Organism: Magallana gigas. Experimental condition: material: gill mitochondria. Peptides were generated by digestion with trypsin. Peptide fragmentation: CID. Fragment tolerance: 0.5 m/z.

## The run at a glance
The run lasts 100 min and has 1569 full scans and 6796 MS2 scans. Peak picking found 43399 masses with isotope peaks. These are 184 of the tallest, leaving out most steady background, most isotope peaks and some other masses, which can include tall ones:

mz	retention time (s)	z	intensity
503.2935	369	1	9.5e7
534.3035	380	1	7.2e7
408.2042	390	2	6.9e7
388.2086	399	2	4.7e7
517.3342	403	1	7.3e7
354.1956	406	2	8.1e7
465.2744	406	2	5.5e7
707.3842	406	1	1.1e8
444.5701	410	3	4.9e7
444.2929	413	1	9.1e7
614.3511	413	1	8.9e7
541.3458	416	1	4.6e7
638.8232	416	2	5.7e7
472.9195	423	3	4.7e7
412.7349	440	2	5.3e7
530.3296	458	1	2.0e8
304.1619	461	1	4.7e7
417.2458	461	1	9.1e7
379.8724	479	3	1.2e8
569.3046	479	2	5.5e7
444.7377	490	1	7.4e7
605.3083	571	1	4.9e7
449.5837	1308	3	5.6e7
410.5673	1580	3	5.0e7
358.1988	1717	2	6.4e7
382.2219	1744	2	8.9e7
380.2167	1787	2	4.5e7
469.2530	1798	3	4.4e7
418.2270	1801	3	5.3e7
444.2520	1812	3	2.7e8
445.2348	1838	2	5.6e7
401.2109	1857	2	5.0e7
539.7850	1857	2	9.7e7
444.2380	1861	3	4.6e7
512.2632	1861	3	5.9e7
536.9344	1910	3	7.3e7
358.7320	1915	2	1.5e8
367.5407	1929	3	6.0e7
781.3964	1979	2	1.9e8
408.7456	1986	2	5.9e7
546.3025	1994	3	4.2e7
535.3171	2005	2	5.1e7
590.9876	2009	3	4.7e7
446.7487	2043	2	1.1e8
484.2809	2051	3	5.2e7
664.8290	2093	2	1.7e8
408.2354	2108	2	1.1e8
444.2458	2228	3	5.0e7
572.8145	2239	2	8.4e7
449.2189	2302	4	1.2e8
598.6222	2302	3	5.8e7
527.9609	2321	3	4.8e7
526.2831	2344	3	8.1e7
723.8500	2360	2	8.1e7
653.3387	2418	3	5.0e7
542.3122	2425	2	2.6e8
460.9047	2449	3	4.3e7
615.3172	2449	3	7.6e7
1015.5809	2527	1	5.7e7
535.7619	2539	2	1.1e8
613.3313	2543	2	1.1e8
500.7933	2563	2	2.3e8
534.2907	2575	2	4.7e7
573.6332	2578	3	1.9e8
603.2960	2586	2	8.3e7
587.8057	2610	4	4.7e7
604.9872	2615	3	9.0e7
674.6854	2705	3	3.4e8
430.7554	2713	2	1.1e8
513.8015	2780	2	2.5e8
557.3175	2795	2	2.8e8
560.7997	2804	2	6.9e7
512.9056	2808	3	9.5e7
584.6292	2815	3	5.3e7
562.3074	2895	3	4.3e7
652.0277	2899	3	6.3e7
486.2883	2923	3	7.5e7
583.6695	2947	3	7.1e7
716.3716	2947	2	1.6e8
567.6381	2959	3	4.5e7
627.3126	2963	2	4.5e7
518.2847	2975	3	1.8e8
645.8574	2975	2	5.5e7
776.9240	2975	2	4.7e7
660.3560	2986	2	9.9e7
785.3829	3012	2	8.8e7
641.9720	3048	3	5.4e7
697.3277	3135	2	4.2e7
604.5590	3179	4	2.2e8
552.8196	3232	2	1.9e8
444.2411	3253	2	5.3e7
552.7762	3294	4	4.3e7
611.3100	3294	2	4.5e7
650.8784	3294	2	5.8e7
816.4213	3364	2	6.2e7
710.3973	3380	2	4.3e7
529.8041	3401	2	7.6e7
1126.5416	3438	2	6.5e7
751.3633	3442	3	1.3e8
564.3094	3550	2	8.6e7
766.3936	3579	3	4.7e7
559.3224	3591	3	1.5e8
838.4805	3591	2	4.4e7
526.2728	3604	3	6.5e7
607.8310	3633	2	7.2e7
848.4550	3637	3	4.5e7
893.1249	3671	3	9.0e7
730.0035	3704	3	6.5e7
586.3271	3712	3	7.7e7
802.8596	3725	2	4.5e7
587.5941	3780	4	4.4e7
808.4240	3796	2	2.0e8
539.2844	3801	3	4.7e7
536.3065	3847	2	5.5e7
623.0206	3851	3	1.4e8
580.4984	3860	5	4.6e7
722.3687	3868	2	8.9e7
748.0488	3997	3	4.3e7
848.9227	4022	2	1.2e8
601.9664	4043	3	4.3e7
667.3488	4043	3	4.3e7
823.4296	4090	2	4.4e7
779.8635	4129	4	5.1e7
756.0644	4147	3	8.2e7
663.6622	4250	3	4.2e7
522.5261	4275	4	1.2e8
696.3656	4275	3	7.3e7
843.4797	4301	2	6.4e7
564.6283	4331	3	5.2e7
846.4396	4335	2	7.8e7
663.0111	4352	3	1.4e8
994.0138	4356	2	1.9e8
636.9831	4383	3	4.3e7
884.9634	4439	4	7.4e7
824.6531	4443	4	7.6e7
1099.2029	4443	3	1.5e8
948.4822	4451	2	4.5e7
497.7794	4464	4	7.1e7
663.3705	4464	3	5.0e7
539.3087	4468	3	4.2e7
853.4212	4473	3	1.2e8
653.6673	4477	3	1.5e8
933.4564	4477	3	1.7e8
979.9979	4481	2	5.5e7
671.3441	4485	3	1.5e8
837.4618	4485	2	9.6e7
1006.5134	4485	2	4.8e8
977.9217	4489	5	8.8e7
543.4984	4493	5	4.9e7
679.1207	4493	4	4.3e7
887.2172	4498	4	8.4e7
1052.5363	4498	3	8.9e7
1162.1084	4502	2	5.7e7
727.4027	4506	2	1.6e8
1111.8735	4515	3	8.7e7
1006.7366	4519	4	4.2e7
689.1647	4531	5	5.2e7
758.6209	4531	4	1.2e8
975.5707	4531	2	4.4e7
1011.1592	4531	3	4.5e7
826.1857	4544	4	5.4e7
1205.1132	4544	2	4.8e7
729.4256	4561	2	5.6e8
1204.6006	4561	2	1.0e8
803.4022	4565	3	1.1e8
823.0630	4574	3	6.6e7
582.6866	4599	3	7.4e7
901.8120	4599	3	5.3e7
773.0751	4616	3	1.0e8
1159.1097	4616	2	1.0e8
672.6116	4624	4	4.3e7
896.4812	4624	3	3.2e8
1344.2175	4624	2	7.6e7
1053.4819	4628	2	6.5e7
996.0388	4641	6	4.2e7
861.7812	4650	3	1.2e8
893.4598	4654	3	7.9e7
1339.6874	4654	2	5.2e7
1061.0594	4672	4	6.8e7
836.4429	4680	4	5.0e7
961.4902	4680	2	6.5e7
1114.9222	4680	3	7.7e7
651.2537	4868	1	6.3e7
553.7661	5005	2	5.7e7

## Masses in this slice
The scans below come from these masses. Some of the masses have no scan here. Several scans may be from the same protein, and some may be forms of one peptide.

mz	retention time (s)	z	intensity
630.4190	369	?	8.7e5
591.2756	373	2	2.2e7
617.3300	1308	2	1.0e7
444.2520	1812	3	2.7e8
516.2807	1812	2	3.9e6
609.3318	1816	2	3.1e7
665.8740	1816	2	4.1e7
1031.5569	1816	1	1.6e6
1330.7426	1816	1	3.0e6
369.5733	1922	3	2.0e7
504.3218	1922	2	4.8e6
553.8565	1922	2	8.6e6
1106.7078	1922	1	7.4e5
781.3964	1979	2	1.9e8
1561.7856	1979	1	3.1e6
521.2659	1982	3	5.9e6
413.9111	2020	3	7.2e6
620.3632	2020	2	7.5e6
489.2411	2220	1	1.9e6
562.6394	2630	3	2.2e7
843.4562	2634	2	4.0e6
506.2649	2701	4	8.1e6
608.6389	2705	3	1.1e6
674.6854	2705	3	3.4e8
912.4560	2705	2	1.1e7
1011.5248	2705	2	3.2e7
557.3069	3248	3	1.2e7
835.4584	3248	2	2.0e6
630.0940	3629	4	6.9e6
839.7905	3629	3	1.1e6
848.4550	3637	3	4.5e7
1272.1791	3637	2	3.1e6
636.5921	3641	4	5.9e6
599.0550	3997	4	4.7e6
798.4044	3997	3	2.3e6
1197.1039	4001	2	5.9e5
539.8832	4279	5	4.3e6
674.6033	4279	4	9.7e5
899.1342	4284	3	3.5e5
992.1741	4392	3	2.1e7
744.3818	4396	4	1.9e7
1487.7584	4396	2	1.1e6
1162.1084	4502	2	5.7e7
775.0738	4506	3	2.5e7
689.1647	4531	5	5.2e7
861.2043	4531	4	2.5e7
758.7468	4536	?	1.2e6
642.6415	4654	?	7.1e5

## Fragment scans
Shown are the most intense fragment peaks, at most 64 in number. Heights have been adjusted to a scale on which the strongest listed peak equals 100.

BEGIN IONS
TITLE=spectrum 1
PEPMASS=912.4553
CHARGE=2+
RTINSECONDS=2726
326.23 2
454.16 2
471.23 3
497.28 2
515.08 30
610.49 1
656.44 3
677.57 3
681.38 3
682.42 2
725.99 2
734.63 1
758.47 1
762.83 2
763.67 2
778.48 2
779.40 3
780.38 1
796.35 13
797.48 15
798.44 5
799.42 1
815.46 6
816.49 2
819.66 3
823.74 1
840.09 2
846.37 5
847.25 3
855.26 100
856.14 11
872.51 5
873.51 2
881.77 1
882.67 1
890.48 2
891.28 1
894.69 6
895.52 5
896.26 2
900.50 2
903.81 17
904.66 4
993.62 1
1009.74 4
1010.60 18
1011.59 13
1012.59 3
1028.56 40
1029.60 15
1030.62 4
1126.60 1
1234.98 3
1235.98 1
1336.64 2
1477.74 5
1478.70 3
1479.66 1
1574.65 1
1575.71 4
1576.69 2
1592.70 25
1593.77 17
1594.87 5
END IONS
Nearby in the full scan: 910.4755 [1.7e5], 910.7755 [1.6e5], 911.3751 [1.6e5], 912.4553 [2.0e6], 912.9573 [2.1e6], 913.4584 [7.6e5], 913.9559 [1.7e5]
Peak annotations:
m/z 815.46: y8
m/z 1028.56: y10 +GR
m/z 515.08: y10 2+
m/z 677.57: y13 2+ +PID
m/z 762.83: y15 2+ +GN
m/z 819.66: y16 2+ +L
m/z 855.26: y17 2+ +A
m/z 471.23: b5
m/z 681.38: b7 +PI
m/z 796.35: b8 +D
m/z 1477.74: b15
m/z 1592.70: b16 +D
m/z 1010.60: y10-H2O
m/z 454.16: b5-NH3
m/z 778.48: b8-H2O
m/z 779.40: b8-NH3
m/z 1575.71: b16-NH3
m/z 903.81: p-H2O 2+
m/z 780.38: b8-NH3 13C
m/z 816.49: y8 13C
m/z 1011.59: y10-H2O 13C
m/z 1029.60: y10 13C
m/z 1478.70: b15 13C
m/z 1576.69: b16-NH3 13C
m/z 1593.77: b16 13C
Matches:
  DALGNPIDGRGPVNTDGR - 0.99
From: ATP synthase subunit alpha (CGI_10024501, K1R6Z7, Magallana gigas)

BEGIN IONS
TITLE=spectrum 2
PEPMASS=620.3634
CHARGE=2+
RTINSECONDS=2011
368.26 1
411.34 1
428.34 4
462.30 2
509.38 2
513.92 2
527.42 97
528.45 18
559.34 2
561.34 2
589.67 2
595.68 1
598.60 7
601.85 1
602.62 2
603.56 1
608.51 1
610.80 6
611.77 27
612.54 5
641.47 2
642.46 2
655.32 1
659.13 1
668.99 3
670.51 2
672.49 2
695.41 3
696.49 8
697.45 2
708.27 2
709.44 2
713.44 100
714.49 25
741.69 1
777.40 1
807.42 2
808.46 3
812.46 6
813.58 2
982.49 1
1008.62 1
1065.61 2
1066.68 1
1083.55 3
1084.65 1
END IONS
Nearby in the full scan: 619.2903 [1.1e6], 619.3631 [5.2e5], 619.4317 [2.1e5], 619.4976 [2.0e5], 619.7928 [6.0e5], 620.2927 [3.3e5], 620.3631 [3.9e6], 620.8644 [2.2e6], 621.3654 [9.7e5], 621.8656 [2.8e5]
Peak annotations:
m/z 428.34: y4
m/z 527.42: y5 +V
m/z 642.46: y6 +D
m/z 1083.55: y11
m/z 598.60: b6
m/z 713.44: b7 +D
m/z 812.46: b8 +V
m/z 509.38: y5-H2O
m/z 695.41: b7-H2O
m/z 696.49: b7-NH3
m/z 528.45: y5 13C
m/z 697.45: b7-NH3 13C
m/z 714.49: b7 13C
m/z 813.58: b8 13C
m/z 1084.65: y11 13C
Matches:
  RTGAIVDVPVGR - 0.99
From: ATP synthase subunit alpha (CGI_10024501, K1R6Z7, Magallana gigas)

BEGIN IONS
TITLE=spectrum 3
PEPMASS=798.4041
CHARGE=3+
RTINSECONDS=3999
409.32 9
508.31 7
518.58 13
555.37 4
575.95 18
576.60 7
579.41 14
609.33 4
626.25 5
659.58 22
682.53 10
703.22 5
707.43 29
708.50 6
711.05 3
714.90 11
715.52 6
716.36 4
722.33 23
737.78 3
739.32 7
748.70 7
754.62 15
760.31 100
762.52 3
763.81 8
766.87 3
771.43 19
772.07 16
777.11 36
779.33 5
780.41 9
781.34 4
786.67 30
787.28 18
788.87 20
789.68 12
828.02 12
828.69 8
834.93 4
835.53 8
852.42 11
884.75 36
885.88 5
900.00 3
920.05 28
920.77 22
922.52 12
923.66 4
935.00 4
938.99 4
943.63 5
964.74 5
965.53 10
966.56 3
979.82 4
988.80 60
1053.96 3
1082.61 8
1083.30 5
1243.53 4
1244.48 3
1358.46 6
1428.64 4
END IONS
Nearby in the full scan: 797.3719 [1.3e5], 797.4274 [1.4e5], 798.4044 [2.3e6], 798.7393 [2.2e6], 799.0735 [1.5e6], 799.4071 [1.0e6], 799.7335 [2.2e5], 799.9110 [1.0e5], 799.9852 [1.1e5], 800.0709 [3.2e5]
Peak annotations:
m/z 409.32: y3 +AYR
m/z 508.31: y4 +V
m/z 579.41: y5 +A
m/z 707.43: y6 +Q
m/z 835.53: y7 +K
m/z 922.52: y8 +S
m/z 518.58: y9 2+ +L
m/z 575.95: y10 2+ +D
m/z 1428.64: y12 +YD
m/z 714.90: y12 2+
m/z 828.02: y14 2+ +II
m/z 884.75: y15 2+ +L
m/z 920.05: y16 2+ +A
m/z 988.80: y17 2+ +H
m/z 659.58: y17 3+
m/z 1082.61: y19 2+ +GM
m/z 760.31: y20 3+ +N
m/z 555.37: b5
m/z 626.25: b6 +A
m/z 739.32: b7 +L
m/z 852.42: b8 +I
m/z 965.53: b9 +I
m/z 1243.53: b11 +YD
m/z 943.63: b17 2+
m/z 762.52: y13-H2O 2+
m/z 609.33: b6-NH3
m/z 834.93: b15-H2O 2+
m/z 722.33: b7-NH3 or y19 3+
m/z 708.50: y6 13C
m/z 923.66: y8 13C
m/z 966.56: b9 13C
m/z 1244.48: b11 13C
Matches:
  DNGMHALIIYDDLSKQAVAYR - 0.99
From: ATP synthase subunit alpha (CGI_10024501, K1R6Z7, Magallana gigas)

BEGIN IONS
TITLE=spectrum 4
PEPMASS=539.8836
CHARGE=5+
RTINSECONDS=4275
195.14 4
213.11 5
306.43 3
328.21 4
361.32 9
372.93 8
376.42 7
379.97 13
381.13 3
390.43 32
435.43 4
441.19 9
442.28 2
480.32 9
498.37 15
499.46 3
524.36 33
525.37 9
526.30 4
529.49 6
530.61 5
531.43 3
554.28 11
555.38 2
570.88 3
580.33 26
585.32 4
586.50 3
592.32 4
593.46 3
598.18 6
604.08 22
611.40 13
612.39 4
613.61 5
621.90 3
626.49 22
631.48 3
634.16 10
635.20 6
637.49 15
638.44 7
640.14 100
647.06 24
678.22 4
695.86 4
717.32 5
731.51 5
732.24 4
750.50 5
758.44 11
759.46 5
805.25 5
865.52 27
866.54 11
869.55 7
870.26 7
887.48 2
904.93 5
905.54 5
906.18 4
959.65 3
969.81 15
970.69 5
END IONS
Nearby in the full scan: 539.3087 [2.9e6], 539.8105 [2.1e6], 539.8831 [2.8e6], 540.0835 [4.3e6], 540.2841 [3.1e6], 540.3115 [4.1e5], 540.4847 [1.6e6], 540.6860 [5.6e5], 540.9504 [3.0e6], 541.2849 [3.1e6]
Peak annotations:
m/z 498.37: y4
m/z 611.40: y5 +L
m/z 758.44: y6 +F
m/z 379.97: y6 2+
m/z 887.48: y7 +E
m/z 640.14: y16 3+
m/z 195.14: b2 +GH
m/z 390.43: b7 2+
m/z 731.51: b13 2+
m/z 580.33: b15 3+ +FE
m/z 604.08: b16 3+ +A
m/z 969.81: b17 2+ +E
m/z 647.06: b17 3+
m/z 499.46: y4 13C
m/z 612.39: y5 13C
m/z 759.46: y6 13C
Matches:
  GHLDKIDPSRITQFEAEFLDHVK - 0.99
From: ATP synthase subunit alpha (CGI_10024501, K1R6Z7, Magallana gigas)

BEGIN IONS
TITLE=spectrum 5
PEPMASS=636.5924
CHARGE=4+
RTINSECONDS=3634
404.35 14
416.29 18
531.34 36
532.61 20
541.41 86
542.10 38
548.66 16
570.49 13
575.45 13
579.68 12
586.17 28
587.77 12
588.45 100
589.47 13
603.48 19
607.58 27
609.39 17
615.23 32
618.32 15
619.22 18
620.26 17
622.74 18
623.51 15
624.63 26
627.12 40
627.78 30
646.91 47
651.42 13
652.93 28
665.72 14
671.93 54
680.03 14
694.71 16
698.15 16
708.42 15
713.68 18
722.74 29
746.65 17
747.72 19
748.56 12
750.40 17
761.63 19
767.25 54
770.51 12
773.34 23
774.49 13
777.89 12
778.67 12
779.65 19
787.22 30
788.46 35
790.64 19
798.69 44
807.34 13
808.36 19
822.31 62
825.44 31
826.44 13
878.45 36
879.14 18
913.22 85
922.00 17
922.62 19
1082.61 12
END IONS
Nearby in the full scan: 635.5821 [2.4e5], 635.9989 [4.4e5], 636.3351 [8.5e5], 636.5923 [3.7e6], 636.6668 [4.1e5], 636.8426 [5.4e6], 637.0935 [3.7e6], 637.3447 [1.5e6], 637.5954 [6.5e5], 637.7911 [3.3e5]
Peak annotations:
m/z 416.29: y4
m/z 531.34: y5 +D
m/z 588.45: y6 +G
m/z 788.46: y8 +SI
m/z 607.58: y12 2+
m/z 722.74: y14 2+ +ET
m/z 787.22: y15 2+ +E
m/z 615.23: b12 2+
m/z 694.71: b14 2+ +TG
m/z 822.31: b16 2+ +RV
m/z 878.45: b17 2+ +L
m/z 922.00: b18 2+ +S
m/z 1082.61: b11-H2O
m/z 913.22: b18-H2O 2+
m/z 589.47: y6 13C
Matches:
  ILGASSQSNLEETGRVLSIGDGIAR - 0.90
From: ATP synthase subunit alpha (CGI_10024501, K1R6Z7, Magallana gigas)

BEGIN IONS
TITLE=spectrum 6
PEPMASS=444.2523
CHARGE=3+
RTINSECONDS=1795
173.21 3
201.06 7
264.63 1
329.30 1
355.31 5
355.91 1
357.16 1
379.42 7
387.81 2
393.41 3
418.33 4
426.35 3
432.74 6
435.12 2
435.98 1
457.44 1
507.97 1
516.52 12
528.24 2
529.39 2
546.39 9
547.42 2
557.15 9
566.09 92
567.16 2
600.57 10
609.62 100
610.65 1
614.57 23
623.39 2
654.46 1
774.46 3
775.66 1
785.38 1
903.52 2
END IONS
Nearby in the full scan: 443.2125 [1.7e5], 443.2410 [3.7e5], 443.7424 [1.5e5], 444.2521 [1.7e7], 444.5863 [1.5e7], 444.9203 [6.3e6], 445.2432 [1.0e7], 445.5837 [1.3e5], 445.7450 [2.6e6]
Peak annotations:
m/z 418.33: y4
m/z 546.39: y5 +Q
m/z 774.46: y7 +PM
m/z 387.81: y7 2+
m/z 903.52: y8 +E
m/z 516.52: y9 2+ +K
m/z 566.09: y10 2+ +V
m/z 609.62: y11 2+ +S
m/z 201.06: b2 +IS
m/z 654.46: b6
m/z 393.41: b7 2+ +M
m/z 600.57: y11-H2O 2+
m/z 173.21: a2
m/z 547.42: y5 13C
Matches:
  ISVKEPMQTGIK - 0.99
From: ATP synthase subunit alpha (CGI_10024501, K1R6Z7, Magallana gigas)

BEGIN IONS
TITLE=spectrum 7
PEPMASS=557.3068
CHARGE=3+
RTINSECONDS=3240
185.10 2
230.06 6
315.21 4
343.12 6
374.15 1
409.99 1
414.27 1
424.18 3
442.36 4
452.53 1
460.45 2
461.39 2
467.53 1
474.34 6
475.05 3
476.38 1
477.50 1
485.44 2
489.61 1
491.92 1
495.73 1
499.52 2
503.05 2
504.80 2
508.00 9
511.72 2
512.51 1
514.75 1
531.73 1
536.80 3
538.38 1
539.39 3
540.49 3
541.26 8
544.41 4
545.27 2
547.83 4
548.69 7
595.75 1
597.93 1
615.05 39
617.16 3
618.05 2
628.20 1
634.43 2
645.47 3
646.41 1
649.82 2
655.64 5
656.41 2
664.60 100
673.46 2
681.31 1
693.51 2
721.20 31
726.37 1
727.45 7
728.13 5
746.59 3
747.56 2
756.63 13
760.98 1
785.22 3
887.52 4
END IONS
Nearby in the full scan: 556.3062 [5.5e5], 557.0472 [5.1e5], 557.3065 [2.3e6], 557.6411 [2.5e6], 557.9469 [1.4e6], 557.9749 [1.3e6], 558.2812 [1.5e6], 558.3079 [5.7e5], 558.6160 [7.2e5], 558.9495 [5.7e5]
Peak annotations:
m/z 508.00: y9 2+
m/z 615.05: y11 2+ +DV
m/z 664.60: y12 2+ +V
m/z 721.20: y13 2+ +I
m/z 756.63: y14 2+ +A
m/z 230.06: b3 +TGA
m/z 343.12: b4 +I
m/z 442.36: b5 +V
m/z 424.18: b5-H2O
Matches:
  TGAIVDVPVGREMLGR - 0.99
From: ATP synthase subunit alpha (CGI_10024501, K1R6Z7, Magallana gigas)

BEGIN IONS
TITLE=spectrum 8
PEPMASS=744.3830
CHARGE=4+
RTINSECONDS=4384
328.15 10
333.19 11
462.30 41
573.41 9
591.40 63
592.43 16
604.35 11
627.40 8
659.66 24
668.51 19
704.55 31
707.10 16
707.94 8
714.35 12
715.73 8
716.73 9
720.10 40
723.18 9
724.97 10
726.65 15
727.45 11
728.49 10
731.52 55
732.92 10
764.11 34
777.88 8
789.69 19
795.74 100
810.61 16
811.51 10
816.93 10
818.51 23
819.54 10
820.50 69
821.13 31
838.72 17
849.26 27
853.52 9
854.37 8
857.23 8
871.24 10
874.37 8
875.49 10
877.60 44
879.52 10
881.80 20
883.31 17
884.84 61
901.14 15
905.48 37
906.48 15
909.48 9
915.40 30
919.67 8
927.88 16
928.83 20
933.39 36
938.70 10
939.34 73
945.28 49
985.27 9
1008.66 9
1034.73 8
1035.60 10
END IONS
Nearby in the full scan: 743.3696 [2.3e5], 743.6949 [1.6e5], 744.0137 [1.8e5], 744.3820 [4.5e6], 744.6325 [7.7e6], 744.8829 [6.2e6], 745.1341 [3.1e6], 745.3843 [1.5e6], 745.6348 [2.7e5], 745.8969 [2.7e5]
Peak annotations:
m/z 333.19: y3 +TGR
m/z 462.30: y4 +E
m/z 591.40: y5 +E
m/z 704.55: y6 +L
m/z 818.51: y7 +N
m/z 905.48: y8 +S
m/z 604.35: y11 2+ +SSQ
m/z 668.51: y13 2+ +GA
m/z 724.97: y14 2+ +L
m/z 945.28: y28 3+
m/z 328.15: b5
m/z 627.40: b8 +AEV
m/z 714.35: b9 +S
m/z 764.11: b16 2+
m/z 820.50: b17 2+ +L
m/z 849.26: b18 2+ +G
m/z 884.84: b19 2+ +A
m/z 1035.60: b22 2+ +SSQ
m/z 592.43: y5 13C
m/z 819.54: y7 13C
m/z 906.48: y8 13C
Matches:
  AAGGAAEVSSILEEKILGASSQSNLEETGR - 0.99
From: ATP synthase subunit alpha (CGI_10024501, K1R6Z7, Magallana gigas)

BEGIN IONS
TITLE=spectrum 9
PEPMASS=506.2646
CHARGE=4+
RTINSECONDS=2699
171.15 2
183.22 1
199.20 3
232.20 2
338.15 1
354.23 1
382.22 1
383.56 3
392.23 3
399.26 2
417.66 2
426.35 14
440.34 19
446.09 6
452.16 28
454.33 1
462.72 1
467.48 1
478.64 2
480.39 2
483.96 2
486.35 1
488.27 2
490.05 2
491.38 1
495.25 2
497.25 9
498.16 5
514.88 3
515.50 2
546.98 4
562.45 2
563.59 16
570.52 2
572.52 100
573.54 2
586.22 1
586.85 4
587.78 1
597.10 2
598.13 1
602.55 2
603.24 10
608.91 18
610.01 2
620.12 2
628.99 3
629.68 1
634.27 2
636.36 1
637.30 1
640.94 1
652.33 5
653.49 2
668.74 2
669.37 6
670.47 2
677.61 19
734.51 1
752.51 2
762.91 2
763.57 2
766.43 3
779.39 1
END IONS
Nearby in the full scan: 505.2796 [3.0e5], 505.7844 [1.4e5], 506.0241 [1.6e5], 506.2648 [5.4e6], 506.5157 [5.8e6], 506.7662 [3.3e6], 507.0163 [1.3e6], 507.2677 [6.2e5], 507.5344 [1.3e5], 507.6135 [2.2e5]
Compared with scan 1, this peptide measures about 198.13 Da heavier. Shared peaks include scan 1's y10 2+, y13 2+ and y15 2+. Shifted by that mass: that scan's b5 to 669.37 (b7 here).
Peak annotations:
m/z 232.20: y2 +GR
m/z 514.88: y10 2+
m/z 572.52: y11 2+ +D
m/z 628.99: y12 2+ +I
m/z 677.61: y13 2+ +P
m/z 452.16: y13 3+
m/z 762.91: y15 2+ +GN
m/z 608.91: y18 3+ +DAL
m/z 199.20: b2 +VV
m/z 669.37: b7
m/z 766.43: b8 +P
m/z 440.34: b9 2+ +I
m/z 652.33: b7-NH3
m/z 171.15: a2
m/z 653.49: b7-NH3 13C
m/z 670.47: b7 13C
Matches:
  VVDALGNPIDGRGPVNTDGR - 0.99
From: ATP synthase subunit alpha (CGI_10024501, K1R6Z7, Magallana gigas)

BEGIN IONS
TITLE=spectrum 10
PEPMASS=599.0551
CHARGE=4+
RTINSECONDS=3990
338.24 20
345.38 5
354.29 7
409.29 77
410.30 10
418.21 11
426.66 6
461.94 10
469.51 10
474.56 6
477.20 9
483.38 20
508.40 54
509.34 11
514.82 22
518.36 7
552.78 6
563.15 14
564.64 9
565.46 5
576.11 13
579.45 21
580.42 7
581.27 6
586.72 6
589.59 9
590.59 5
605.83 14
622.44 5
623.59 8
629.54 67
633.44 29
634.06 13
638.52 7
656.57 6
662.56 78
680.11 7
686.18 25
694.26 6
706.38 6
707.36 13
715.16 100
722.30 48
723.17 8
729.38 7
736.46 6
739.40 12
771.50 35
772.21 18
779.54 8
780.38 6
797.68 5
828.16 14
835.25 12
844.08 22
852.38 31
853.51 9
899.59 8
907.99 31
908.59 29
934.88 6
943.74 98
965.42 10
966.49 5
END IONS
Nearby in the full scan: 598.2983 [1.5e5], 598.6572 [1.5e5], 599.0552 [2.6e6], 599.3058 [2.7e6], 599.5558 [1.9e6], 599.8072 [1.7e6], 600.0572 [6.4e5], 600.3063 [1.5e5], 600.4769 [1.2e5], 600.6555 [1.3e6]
The same neutral mass as scan 3, in a different charge state and at about the same time. The peaks in common include that scan's y3, y4, y5, y6, y9 2+, y10 2+, y12 2+ and y14 2+.
Peak annotations:
m/z 338.24: y2 +YR
m/z 409.29: y3 +A
m/z 508.40: y4 +V
m/z 579.45: y5 +A
m/z 707.36: y6 +Q
m/z 354.29: y6 2+
m/z 461.94: y8 2+ +SK
m/z 518.36: y9 2+ +L
m/z 576.11: y10 2+ +D
m/z 633.44: y11 2+ +D
m/z 715.16: y12 2+ +Y
m/z 477.20: y12 3+
m/z 771.50: y13 2+ +I
m/z 514.82: y13 3+
m/z 828.16: y14 2+ +I
m/z 418.21: b4
m/z 739.40: b7 +HAL
m/z 852.38: b8 +I
m/z 965.42: b9 +I
m/z 483.38: b9 2+
m/z 622.44: b11 2+ +YD
m/z 736.46: b13 2+ +DL
m/z 844.08: b15 2+ +SK
m/z 907.99: b16 2+ +Q
m/z 605.83: b16 3+
m/z 943.74: b17 2+ +A
m/z 629.54: b17 3+
m/z 662.56: b18 3+ +V
m/z 686.18: b19 3+ +A
m/z 722.30: y19 3+ or b7-NH3
m/z 410.30: y3 13C
m/z 509.34: y4 13C
m/z 580.42: y5 13C
m/z 853.51: b8 13C
m/z 966.49: b9 13C
Matches:
  DNGMHALIIYDDLSKQAVAYR - 0.99
From: ATP synthase subunit alpha (CGI_10024501, K1R6Z7, Magallana gigas)

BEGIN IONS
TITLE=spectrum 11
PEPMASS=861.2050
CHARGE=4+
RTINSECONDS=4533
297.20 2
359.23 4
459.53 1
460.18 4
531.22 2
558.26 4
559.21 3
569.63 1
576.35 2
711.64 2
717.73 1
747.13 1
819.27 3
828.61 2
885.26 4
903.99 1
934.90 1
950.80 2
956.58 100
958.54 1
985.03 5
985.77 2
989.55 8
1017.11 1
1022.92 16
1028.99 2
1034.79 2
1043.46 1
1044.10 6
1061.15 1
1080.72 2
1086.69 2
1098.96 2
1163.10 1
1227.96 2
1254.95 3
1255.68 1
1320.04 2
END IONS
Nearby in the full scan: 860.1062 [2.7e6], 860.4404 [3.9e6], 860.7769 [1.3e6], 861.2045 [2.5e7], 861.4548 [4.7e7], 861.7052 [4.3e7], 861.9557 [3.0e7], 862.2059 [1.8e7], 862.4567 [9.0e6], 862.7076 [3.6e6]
Peak annotations:
m/z 359.23: y3 +PSR
m/z 985.03: y18 2+
m/z 956.58: y26 3+
m/z 989.55: y27 3+ +V
m/z 297.20: b3-NH3
m/z 460.18: b4-NH3
m/z 558.26: b5-H2O
m/z 1022.92: b28-H2O 3+ or b28-NH3 3+
Matches:
  QGQYVPMAIEEQVTVIYAGVKGHLDKIDPSR - 0.99
From: ATP synthase subunit alpha (CGI_10024501, K1R6Z7, Magallana gigas)

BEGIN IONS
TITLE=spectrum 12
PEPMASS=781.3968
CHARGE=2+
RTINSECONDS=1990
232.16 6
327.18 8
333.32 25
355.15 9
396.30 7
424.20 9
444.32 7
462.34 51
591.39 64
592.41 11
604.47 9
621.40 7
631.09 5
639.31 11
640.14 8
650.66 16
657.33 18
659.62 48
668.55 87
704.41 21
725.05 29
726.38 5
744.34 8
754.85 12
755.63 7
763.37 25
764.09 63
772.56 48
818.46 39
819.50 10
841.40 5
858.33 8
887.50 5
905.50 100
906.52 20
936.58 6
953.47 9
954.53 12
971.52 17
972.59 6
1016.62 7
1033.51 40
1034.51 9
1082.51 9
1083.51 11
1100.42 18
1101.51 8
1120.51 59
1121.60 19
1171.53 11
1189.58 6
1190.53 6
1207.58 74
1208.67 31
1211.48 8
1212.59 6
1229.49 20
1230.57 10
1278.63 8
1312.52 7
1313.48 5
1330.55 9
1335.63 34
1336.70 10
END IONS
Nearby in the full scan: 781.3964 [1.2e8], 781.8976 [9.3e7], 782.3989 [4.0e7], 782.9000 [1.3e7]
Relative to scan 8, this peptide measures about 1412.72 Da lighter. The peaks in common include scan 8's y4, y5, y6, y7, y8, y11 2+, y13 2+ and y14 2+.
Peak annotations:
m/z 232.16: y2 +GR
m/z 333.32: y3 +T
m/z 462.34: y4 +E
m/z 591.39: y5 +E
m/z 704.41: y6 +L
m/z 818.46: y7 +N
m/z 905.50: y8 +S
m/z 1033.51: y9 +Q
m/z 1120.51: y10 +S
m/z 1207.58: y11 +S
m/z 604.47: y11 2+
m/z 1278.63: y12 +A
m/z 1335.63: y13 +G
m/z 668.55: y13 2+
m/z 725.05: y14 2+ +L
m/z 355.15: b4
m/z 657.33: b7 +SSQ
m/z 744.34: b8 +S
m/z 858.33: b9 +N
m/z 971.52: b10 +L
m/z 1229.49: b12 +EE
m/z 1330.55: b13 +T
m/z 887.50: y8-H2O
m/z 1016.62: y9-NH3
m/z 1189.58: y11-H2O
m/z 1190.53: y11-NH3
m/z 424.20: b5-H2O
m/z 639.31: b7-H2O
m/z 726.38: b8-H2O
m/z 841.40: b9-NH3
m/z 953.47: b10-H2O
m/z 954.53: b10-NH3
m/z 1082.51: b11-H2O
m/z 1083.51: b11-NH3
m/z 1312.52: b13-H2O
m/z 327.18: a4
m/z 772.56: p-H2O 2+
m/z 592.41: y5 13C
m/z 819.50: y7 13C
m/z 906.52: y8 13C
m/z 972.59: b10 13C
m/z 1034.51: y9 13C
m/z 1121.60: y10 13C
m/z 1208.67: y11 13C
m/z 1230.57: b12 13C
m/z 1313.48: b13-H2O 13C
m/z 1336.70: y13 13C
Matches:
  ILGASSQSNLEETGR - 0.99
From: ATP synthase subunit alpha (CGI_10024501, K1R6Z7, Magallana gigas)

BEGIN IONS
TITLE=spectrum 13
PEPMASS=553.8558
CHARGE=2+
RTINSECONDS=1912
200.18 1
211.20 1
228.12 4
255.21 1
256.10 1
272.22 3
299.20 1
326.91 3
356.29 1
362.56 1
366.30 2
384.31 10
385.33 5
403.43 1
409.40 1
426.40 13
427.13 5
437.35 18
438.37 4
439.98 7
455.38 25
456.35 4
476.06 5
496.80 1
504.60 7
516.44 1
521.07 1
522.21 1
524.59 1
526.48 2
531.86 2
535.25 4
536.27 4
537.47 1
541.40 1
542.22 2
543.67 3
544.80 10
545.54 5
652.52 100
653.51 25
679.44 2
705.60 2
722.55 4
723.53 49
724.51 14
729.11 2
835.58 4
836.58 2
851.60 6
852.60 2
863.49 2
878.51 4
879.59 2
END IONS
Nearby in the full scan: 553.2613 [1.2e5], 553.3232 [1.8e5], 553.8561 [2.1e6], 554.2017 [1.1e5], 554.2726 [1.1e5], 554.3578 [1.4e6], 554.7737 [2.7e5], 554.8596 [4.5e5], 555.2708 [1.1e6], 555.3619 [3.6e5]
Peak annotations:
m/z 272.22: y2 +PR
m/z 385.33: y3 +I
m/z 652.52: y6 +PGI
m/z 326.91: y6 2+
m/z 723.53: y7 +A
m/z 851.60: y8 +K
m/z 426.40: y8 2+
m/z 476.06: y9 2+ +V
m/z 504.60: y10 2+ +G
m/z 384.31: b4
m/z 455.38: b5 +A
m/z 722.55: b8 +PGI
m/z 835.58: b9 +I
m/z 437.35: b5-H2O
m/z 544.80: p-H2O 2+
m/z 456.35: b5 13C
m/z 653.51: y6 13C
m/z 724.51: y7 13C
m/z 836.58: b9 13C
m/z 852.60: y8 13C
Matches:
  VGVKAPGIIPR - 0.99
From: ATP synthase subunit alpha (CGI_10024501, K1R6Z7, Magallana gigas)

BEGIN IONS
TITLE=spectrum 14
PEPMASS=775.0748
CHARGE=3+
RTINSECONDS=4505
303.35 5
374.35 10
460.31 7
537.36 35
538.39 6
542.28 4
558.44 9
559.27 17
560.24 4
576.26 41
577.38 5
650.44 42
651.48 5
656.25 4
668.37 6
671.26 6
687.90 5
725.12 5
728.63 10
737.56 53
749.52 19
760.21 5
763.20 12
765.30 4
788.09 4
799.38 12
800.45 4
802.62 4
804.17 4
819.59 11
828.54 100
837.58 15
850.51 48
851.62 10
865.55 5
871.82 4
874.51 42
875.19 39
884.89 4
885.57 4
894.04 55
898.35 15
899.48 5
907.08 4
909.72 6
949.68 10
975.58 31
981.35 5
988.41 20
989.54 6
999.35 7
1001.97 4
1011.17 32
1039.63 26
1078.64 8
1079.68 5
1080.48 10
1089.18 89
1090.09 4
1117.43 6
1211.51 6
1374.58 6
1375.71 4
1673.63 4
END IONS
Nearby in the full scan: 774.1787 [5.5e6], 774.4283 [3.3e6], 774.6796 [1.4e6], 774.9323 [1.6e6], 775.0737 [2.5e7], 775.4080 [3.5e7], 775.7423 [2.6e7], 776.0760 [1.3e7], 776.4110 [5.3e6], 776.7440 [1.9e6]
Peak annotations:
m/z 303.35: y3 +GVK
m/z 374.35: y4 +A
m/z 537.36: y5 +Y
m/z 650.44: y6 +I
m/z 749.52: y7 +V
m/z 850.51: y8 +T
m/z 949.68: y9 +V
m/z 668.37: y12 2+ +EEQ
m/z 725.12: y13 2+ +I
m/z 874.51: y16 2+ +PMA
m/z 576.26: b5
m/z 988.41: b9
m/z 1117.43: b10 +E
m/z 1374.58: b12 +EQ
m/z 687.90: b12 2+
m/z 737.56: b13 2+ +V
m/z 788.09: b14 2+ +T
m/z 837.58: b15 2+ +V
m/z 894.04: b16 2+ +I
m/z 975.58: b17 2+ +Y
m/z 1011.17: b18 2+ +A
m/z 1039.63: b19 2+ +G
m/z 1089.18: b20 2+ +V
m/z 865.55: y16-H2O 2+
m/z 460.31: b4-NH3
m/z 558.44: b5-H2O
m/z 656.25: b6-NH3
m/z 728.63: b13-H2O 2+
m/z 828.54: b15-H2O 2+
m/z 559.27: b10 2+ or b5-NH3
m/z 1080.48: b20-H2O 2+ or b20-NH3 2+
m/z 538.39: y5 13C
m/z 577.38: b5 13C
m/z 651.48: y6 13C
m/z 851.62: y8 13C
m/z 989.54: b9 13C
m/z 1375.71: b12 13C
Matches:
  QGQYVPMAIEEQVTVIYAGVK - 0.99
From: ATP synthase subunit alpha (CGI_10024501, K1R6Z7, Magallana gigas)

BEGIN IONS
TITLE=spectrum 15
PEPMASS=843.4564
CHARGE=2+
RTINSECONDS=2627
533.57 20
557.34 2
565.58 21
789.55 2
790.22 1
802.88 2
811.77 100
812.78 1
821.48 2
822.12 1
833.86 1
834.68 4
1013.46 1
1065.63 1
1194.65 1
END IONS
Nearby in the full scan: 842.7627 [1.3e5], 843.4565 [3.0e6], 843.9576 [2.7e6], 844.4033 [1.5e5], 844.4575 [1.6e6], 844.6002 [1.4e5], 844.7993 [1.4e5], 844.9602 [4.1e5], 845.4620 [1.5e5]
Peak annotations:
m/z 565.58: y10 2+
m/z 1065.63: b11
m/z 533.57: b11 2+
m/z 1194.65: b12 +E
Matches:
  TGAIVDVPVGREM[+15.9949]LGR - 0.90
From: ATP synthase subunit alpha (CGI_10024501, K1R6Z7, Magallana gigas)

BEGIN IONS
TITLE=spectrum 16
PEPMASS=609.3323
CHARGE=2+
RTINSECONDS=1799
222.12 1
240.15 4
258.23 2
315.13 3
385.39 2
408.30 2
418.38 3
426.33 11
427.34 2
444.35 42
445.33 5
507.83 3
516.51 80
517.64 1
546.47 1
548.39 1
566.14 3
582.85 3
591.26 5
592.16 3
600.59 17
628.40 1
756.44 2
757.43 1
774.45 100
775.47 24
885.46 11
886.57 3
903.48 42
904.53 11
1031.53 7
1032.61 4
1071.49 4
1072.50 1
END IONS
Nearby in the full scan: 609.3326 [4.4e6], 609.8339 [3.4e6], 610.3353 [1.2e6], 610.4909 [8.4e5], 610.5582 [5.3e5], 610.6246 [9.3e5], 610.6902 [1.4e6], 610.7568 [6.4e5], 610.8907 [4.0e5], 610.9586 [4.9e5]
Compared with scan 6, the neutral mass is about 113.09 Da lighter. Recurring here: scan 6's y4, y7, y8, y9 2+ and y10 2+.
Peak annotations:
m/z 418.38: y4
m/z 774.45: y7 +PMQ
m/z 903.48: y8 +E
m/z 1031.53: y9 +K
m/z 516.51: y9 2+
m/z 566.14: y10 2+ +V
m/z 315.13: b3 +SVK
m/z 444.35: b4 +E
m/z 1071.49: b10
m/z 756.44: y7-H2O
m/z 885.46: y8-H2O
m/z 426.33: b4-H2O
m/z 600.59: p-H2O 2+
m/z 445.33: b4 13C
m/z 775.47: y7 13C
m/z 904.53: y8 13C
m/z 1032.61: y9 13C
m/z 1072.50: b10 13C
Matches:
  SVKEPMQTGIK - 0.99
From: ATP synthase subunit alpha (CGI_10024501, K1R6Z7, Magallana gigas)

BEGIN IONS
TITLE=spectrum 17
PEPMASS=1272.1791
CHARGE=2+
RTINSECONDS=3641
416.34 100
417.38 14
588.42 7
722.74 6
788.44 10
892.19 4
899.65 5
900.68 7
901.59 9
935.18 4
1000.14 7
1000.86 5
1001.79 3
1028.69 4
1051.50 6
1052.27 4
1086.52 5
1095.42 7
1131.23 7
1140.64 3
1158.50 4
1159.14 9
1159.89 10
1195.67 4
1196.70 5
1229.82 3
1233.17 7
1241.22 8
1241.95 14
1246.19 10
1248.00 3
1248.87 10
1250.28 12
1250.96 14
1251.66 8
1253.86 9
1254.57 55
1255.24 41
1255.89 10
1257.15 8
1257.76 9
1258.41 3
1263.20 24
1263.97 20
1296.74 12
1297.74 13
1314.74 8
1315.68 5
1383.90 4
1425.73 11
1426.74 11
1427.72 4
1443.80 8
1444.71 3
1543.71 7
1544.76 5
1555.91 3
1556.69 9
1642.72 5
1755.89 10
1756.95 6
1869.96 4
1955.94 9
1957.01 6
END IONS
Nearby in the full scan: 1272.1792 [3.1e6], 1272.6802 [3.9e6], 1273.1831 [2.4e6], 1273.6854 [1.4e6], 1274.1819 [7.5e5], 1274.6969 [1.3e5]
The same neutral mass as scan 5, at another charge and at about the same time. Recurring here: that scan's y4, y6, y8 and y14 2+.
Peak annotations:
m/z 416.34: y4
m/z 588.42: y6 +GD
m/z 788.44: y8 +SI
m/z 901.59: y9 +L
m/z 1314.74: y13
m/z 1443.80: y14 +E
m/z 722.74: y14 2+
m/z 900.68: y17 2+ +NLE
m/z 1051.50: y20 2+ +SQS
m/z 1095.42: y21 2+ +S
m/z 1159.14: y23 2+ +GA
m/z 1229.82: b12
m/z 1543.71: b15 +TGR
m/z 1642.72: b16 +V
m/z 1755.89: b17 +L
m/z 1955.94: b19 +SI
m/z 1195.67: y12-H2O
m/z 1196.70: y12-NH3
m/z 1296.74: y13-H2O
m/z 1297.74: y13-NH3
m/z 1425.73: y14-H2O
m/z 1426.74: y14-NH3
m/z 1555.91: y15-NH3
m/z 1869.96: y18-NH3
m/z 935.18: y18-H2O 2+
m/z 1263.20: p-H2O 2+
m/z 417.38: y4 13C
m/z 1315.68: y13 13C
m/z 1427.72: y14-NH3 13C
m/z 1444.71: y14 13C
m/z 1544.76: b15 13C
m/z 1756.95: b17 13C
m/z 1957.01: b19 13C
Matches:
  ILGASSQSNLEETGRVLSIGDGIAR - 0.90
From: ATP synthase subunit alpha (CGI_10024501, K1R6Z7, Magallana gigas)

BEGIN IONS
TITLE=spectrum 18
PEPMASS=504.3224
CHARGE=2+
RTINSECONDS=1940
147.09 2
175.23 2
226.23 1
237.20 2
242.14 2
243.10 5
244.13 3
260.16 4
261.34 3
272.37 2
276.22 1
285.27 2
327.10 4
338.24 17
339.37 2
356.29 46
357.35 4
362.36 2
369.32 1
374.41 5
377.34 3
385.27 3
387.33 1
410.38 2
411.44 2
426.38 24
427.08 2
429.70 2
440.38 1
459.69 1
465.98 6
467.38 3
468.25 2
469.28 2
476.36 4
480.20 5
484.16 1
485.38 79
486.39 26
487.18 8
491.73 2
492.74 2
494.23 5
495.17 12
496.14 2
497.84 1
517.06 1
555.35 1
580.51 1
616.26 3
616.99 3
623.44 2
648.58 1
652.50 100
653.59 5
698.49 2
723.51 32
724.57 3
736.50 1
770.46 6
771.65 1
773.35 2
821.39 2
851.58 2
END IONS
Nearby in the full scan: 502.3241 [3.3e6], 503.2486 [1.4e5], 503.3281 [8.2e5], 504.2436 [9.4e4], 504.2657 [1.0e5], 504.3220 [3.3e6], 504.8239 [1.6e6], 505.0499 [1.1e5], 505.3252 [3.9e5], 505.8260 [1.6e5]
Against scan 13, the neutral mass is about 99.07 Da lighter. The two peak together, so the shorter may have broken off the longer in the ion source. Shared peaks include scan 13's y2, y3, y6, y7, y8 and y8 2+. Moved by the same mass: scan 13's b4 to 285.27 (b3 here), b5 to 356.29 (b4 here).
Peak annotations:
m/z 272.37: y2 +PR
m/z 385.27: y3 +I
m/z 652.50: y6 +PGI
m/z 723.51: y7 +A
m/z 851.58: y8 +K
m/z 426.38: y8 2+
m/z 285.27: b3 +GVK
m/z 356.29: b4 +A
m/z 338.24: b4-H2O
m/z 495.17: p-H2O 2+
m/z 357.35: b4 13C
m/z 653.59: y6 13C
m/z 724.57: y7 13C
Matches:
  GVKAPGIIPR - 0.99
From: ATP synthase subunit alpha (CGI_10024501, K1R6Z7, Magallana gigas)

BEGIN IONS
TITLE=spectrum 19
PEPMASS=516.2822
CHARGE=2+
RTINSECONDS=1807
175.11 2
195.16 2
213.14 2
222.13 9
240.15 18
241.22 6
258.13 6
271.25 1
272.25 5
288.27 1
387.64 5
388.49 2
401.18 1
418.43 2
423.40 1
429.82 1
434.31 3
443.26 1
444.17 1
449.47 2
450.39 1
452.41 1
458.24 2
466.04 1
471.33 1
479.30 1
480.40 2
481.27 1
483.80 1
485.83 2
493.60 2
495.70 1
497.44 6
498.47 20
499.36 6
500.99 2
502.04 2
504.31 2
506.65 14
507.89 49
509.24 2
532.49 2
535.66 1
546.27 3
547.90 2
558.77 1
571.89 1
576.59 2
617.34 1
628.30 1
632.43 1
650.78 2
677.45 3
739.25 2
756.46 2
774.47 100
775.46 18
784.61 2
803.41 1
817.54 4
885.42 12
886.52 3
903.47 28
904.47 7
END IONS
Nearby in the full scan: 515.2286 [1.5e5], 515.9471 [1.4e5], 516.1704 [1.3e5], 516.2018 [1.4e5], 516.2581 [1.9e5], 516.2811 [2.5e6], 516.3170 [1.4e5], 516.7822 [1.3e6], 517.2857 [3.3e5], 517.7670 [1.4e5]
Relative to scan 16, this peptide measures about 186.10 Da lighter. The peaks in common include that scan's y4, y7 and y8. Moved by the same mass: that scan's b4 to 258.13 (b2 here), b10 to 885.42 (b8 here).
Peak annotations:
m/z 418.43: y4
m/z 546.27: y5 +Q
m/z 677.45: y6 +M
m/z 774.47: y7 +P
m/z 387.64: y7 2+
m/z 903.47: y8 +E
m/z 258.13: b2 +KE
m/z 885.42: b8
m/z 756.46: y7-H2O
m/z 240.15: b2-H2O
m/z 775.46: y7 13C
m/z 904.47: y8 13C
Matches:
  KEPMQTGIK - 0.99
From: ATP synthase subunit alpha (CGI_10024501, K1R6Z7, Magallana gigas)

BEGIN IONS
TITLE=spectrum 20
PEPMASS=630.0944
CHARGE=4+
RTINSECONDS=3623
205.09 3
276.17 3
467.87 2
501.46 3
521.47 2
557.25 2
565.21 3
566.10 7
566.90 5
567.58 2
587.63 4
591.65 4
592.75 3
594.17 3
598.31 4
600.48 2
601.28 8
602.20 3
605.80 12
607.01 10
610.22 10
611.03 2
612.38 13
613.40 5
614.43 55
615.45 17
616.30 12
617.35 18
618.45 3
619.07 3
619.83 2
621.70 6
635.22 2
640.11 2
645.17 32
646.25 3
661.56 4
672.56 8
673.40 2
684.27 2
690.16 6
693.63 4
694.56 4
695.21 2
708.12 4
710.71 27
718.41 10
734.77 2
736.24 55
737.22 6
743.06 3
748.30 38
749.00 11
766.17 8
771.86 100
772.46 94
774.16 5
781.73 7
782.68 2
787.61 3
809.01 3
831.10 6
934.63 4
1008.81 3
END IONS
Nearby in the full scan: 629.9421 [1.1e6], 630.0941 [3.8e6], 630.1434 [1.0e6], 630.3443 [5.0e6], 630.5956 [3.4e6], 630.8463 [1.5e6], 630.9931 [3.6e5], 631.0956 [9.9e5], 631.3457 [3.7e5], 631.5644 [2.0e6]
Peak annotations:
m/z 787.61: y7
m/z 934.63: y8 +F
m/z 645.17: y12 2+
m/z 694.56: y13 2+ +V
m/z 809.01: y15 2+ +DN
m/z 672.56: y18 3+ +LER
m/z 710.71: y19 3+ +N
m/z 748.30: y20 3+ +L
m/z 771.86: y21 3+ +A
m/z 205.09: b2 +GM[+15.9949]
m/z 276.17: b3 +A
Matches:
  GM[+15.9949]ALNLERDNVGVVVFGNDKLIK - 0.99
From: ATP synthase subunit alpha (CGI_10024501, K1R6Z7, Magallana gigas)

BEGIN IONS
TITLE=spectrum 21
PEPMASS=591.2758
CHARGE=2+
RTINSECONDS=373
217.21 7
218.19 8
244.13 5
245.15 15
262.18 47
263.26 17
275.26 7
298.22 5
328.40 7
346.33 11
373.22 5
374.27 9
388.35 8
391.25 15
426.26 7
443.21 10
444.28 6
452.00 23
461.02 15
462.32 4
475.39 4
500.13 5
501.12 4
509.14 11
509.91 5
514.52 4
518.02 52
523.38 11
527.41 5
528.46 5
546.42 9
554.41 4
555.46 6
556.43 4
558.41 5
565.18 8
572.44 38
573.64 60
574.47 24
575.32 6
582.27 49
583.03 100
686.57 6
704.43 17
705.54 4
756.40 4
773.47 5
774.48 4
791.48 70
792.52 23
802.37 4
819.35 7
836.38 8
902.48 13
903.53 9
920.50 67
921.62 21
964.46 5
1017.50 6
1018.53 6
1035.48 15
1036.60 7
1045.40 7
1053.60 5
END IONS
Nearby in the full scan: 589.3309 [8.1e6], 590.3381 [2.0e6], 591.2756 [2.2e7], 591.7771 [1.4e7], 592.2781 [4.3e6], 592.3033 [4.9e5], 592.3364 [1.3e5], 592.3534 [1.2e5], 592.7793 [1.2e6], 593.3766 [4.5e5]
Peak annotations:
m/z 218.19: y2 +AK
m/z 346.33: y3 +K
m/z 475.39: y4 +E
m/z 704.43: y6 +DN
m/z 791.48: y7 +S
m/z 920.50: y8 +E
m/z 461.02: y8 2+
m/z 518.02: y9 2+ +N
m/z 262.18: b2 +FN
m/z 391.25: b3 +E
m/z 836.38: b7
m/z 964.46: b8 +K
m/z 1035.48: b9 +A
m/z 328.40: y3-H2O
m/z 773.47: y7-H2O
m/z 902.48: y8-H2O
m/z 452.00: y8-H2O 2+
m/z 244.13: b2-H2O
m/z 245.15: b2-NH3
m/z 373.22: b3-H2O
m/z 374.27: b3-NH3
m/z 819.35: b7-NH3
m/z 582.27: p-H2O 2+
m/z 705.54: y6 13C
m/z 792.52: y7 13C
m/z 903.53: y8-H2O 13C
m/z 921.62: y8 13C
m/z 1036.60: b9 13C
Matches:
  FNESDNEKAK - 0.99
From: ATP synthase subunit alpha (CGI_10024501, K1R6Z7, Magallana gigas)

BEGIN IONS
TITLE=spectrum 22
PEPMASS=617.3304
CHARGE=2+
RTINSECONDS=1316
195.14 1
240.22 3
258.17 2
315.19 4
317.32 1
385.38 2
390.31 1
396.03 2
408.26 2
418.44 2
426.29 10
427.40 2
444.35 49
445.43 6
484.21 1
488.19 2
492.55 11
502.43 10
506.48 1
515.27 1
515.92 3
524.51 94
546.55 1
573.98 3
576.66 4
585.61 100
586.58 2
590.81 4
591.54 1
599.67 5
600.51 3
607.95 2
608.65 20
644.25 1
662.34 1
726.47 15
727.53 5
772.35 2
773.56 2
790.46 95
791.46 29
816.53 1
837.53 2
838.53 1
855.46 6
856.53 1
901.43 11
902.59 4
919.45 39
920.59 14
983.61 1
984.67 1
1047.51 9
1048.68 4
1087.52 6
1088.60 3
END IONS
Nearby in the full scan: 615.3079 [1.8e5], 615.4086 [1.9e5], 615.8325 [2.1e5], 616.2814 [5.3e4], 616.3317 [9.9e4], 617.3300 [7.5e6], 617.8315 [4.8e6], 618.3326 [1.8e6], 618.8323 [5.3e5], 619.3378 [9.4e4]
Against scan 16, the neutral mass is about 16.00 Da heavier. Shared peaks include that scan's b3, b4 and y4. Moved by the same mass, divided by the ion's charge: that scan's b10 to 1087.52, y7 to 790.46, y8 to 919.45, y9 to 1047.51, y9 2+ to 524.51.
Peak annotations:
m/z 418.44: y4
m/z 790.46: y7 +PM[+15.9949]Q
m/z 919.45: y8 +E
m/z 1047.51: y9 +K
m/z 524.51: y9 2+
m/z 573.98: y10 2+ +V
m/z 315.19: b3 +SVK
m/z 444.35: b4 +E
m/z 1087.52: b10
m/z 772.35: y7-H2O
m/z 901.43: y8-H2O
m/z 426.29: b4-H2O
m/z 608.65: p-H2O 2+
m/z 427.40: b4-H2O 13C
m/z 445.43: b4 13C
m/z 791.46: y7 13C
m/z 902.59: y8-H2O 13C
m/z 920.59: y8 13C
m/z 1048.68: y9 13C
m/z 1088.60: b10 13C
Matches:
  SVKEPM[+15.9949]QTGIK - 0.95
From: ATP synthase subunit alpha (CGI_10024501, K1R6Z7, Magallana gigas)

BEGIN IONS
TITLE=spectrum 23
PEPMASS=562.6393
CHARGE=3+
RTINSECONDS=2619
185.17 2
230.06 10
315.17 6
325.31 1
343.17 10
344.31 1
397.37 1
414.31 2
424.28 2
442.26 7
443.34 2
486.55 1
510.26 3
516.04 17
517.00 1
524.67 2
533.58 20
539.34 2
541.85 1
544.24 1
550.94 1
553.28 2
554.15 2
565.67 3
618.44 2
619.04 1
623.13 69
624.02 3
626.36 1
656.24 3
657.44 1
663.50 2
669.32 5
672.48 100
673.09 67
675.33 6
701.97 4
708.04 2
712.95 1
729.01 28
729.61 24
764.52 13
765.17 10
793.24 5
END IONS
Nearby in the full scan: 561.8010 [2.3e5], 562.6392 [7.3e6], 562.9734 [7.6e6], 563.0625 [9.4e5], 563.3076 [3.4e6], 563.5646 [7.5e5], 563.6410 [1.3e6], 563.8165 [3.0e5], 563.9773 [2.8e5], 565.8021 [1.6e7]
Relative to scan 7, this peptide measures about 16.00 Da heavier. Shared peaks include that scan's b3, b4 and b5. Moved by the same mass, divided by the ion's charge: that scan's y9 2+ to 516.04, y11 2+ to 623.13, y12 2+ to 672.48, y13 2+ to 729.01, y14 2+ to 764.52.
Peak annotations:
m/z 516.04: y9 2+
m/z 623.13: y11 2+ +DV
m/z 672.48: y12 2+ +V
m/z 729.01: y13 2+ +I
m/z 764.52: y14 2+ +A
m/z 793.24: y15 2+ +G
m/z 230.06: b3 +TGA
m/z 343.17: b4 +I
m/z 442.26: b5 +V
m/z 656.24: b7 +DV
m/z 533.58: b11 2+
m/z 424.28: b5-H2O
m/z 539.34: b6-H2O
m/z 315.17: a4
m/z 443.34: b5 13C
Matches:
  TGAIVDVPVGREM[+15.9949]LGR - 0.99
From: ATP synthase subunit alpha (CGI_10024501, K1R6Z7, Magallana gigas)

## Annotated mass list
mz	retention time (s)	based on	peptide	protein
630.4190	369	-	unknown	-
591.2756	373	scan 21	FNESDNEKAK	ATP synthase subunit alpha (K1R6Z7)
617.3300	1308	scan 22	SVKEPM[+15.9949]QTGIK	ATP synthase subunit alpha (K1R6Z7)
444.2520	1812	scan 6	ISVKEPMQTGIK	ATP synthase subunit alpha (K1R6Z7)
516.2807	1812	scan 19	KEPMQTGIK	ATP synthase subunit alpha (K1R6Z7)
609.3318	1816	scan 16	SVKEPMQTGIK	ATP synthase subunit alpha (K1R6Z7)
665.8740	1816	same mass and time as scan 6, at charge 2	ISVKEPMQTGIK	ATP synthase subunit alpha (K1R6Z7)
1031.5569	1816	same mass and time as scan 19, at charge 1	KEPMQTGIK	ATP synthase subunit alpha (K1R6Z7)
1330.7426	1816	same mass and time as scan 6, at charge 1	ISVKEPMQTGIK	ATP synthase subunit alpha (K1R6Z7)
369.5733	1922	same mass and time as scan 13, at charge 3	VGVKAPGIIPR	ATP synthase subunit alpha (K1R6Z7)
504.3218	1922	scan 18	GVKAPGIIPR	ATP synthase subunit alpha (K1R6Z7)
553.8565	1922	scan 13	VGVKAPGIIPR	ATP synthase subunit alpha (K1R6Z7)
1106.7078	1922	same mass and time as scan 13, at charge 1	VGVKAPGIIPR	ATP synthase subunit alpha (K1R6Z7)
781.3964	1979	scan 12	ILGASSQSNLEETGR	ATP synthase subunit alpha (K1R6Z7)
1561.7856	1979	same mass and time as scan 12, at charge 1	ILGASSQSNLEETGR	ATP synthase subunit alpha (K1R6Z7)
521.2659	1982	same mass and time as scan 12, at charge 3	ILGASSQSNLEETGR	ATP synthase subunit alpha (K1R6Z7)
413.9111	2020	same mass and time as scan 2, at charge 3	RTGAIVDVPVGR	ATP synthase subunit alpha (K1R6Z7)
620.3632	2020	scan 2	RTGAIVDVPVGR	ATP synthase subunit alpha (K1R6Z7)
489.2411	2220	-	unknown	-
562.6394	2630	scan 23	TGAIVDVPVGREM[+15.9949]LGR	ATP synthase subunit alpha (K1R6Z7)
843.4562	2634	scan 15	TGAIVDVPVGREM[+15.9949]LGR	ATP synthase subunit alpha (K1R6Z7)
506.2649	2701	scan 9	VVDALGNPIDGRGPVNTDGR	ATP synthase subunit alpha (K1R6Z7)
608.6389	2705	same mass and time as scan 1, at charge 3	DALGNPIDGRGPVNTDGR	ATP synthase subunit alpha (K1R6Z7)
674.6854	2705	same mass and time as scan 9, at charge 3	VVDALGNPIDGRGPVNTDGR	ATP synthase subunit alpha (K1R6Z7)
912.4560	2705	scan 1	DALGNPIDGRGPVNTDGR	ATP synthase subunit alpha (K1R6Z7)
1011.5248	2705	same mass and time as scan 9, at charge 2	VVDALGNPIDGRGPVNTDGR	ATP synthase subunit alpha (K1R6Z7)
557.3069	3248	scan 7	TGAIVDVPVGREMLGR	ATP synthase subunit alpha (K1R6Z7)
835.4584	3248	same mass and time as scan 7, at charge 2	TGAIVDVPVGREMLGR	ATP synthase subunit alpha (K1R6Z7)
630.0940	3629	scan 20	GM[+15.9949]ALNLERDNVGVVVFGNDKLIK	ATP synthase subunit alpha (K1R6Z7)
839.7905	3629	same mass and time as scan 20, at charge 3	GM[+15.9949]ALNLERDNVGVVVFGNDKLIK	ATP synthase subunit alpha (K1R6Z7)
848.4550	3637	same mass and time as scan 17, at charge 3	ILGASSQSNLEETGRVLSIGDGIAR	ATP synthase subunit alpha (K1R6Z7)
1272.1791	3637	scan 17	ILGASSQSNLEETGRVLSIGDGIAR	ATP synthase subunit alpha (K1R6Z7)
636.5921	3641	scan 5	ILGASSQSNLEETGRVLSIGDGIAR	ATP synthase subunit alpha (K1R6Z7)
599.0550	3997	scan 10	DNGMHALIIYDDLSKQAVAYR	ATP synthase subunit alpha (K1R6Z7)
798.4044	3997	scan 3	DNGMHALIIYDDLSKQAVAYR	ATP synthase subunit alpha (K1R6Z7)
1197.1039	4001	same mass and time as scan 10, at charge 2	DNGMHALIIYDDLSKQAVAYR	ATP synthase subunit alpha (K1R6Z7)
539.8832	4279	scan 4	GHLDKIDPSRITQFEAEFLDHVK	ATP synthase subunit alpha (K1R6Z7)
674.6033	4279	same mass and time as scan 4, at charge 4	GHLDKIDPSRITQFEAEFLDHVK	ATP synthase subunit alpha (K1R6Z7)
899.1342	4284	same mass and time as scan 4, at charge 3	GHLDKIDPSRITQFEAEFLDHVK	ATP synthase subunit alpha (K1R6Z7)
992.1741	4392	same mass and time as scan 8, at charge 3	AAGGAAEVSSILEEKILGASSQSNLEETGR	ATP synthase subunit alpha (K1R6Z7)
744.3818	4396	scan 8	AAGGAAEVSSILEEKILGASSQSNLEETGR	ATP synthase subunit alpha (K1R6Z7)
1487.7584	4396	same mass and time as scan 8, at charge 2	AAGGAAEVSSILEEKILGASSQSNLEETGR	ATP synthase subunit alpha (K1R6Z7)
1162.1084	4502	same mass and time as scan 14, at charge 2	QGQYVPMAIEEQVTVIYAGVK	ATP synthase subunit alpha (K1R6Z7)
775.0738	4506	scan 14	QGQYVPMAIEEQVTVIYAGVK	ATP synthase subunit alpha (K1R6Z7)
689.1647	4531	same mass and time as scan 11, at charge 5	QGQYVPMAIEEQVTVIYAGVKGHLDKIDPSR	ATP synthase subunit alpha (K1R6Z7)
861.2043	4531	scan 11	QGQYVPMAIEEQVTVIYAGVKGHLDKIDPSR	ATP synthase subunit alpha (K1R6Z7)
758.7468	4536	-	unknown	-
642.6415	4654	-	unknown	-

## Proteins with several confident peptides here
- Scans 1, 2, 3, 4, 5, 6, 7, 8, 9, 10, 11, 12, 13, 14, 15, 16, 17, 18, 19, 20, 21, 22 and 23: 18 peptides of ATP synthase subunit alpha (CGI_10024501, K1R6Z7, Magallana gigas). These scans cover residues 44-83, 105-127, 134-170, 173-195, 233-242, 303-323 and 474-517 of its 553 residues.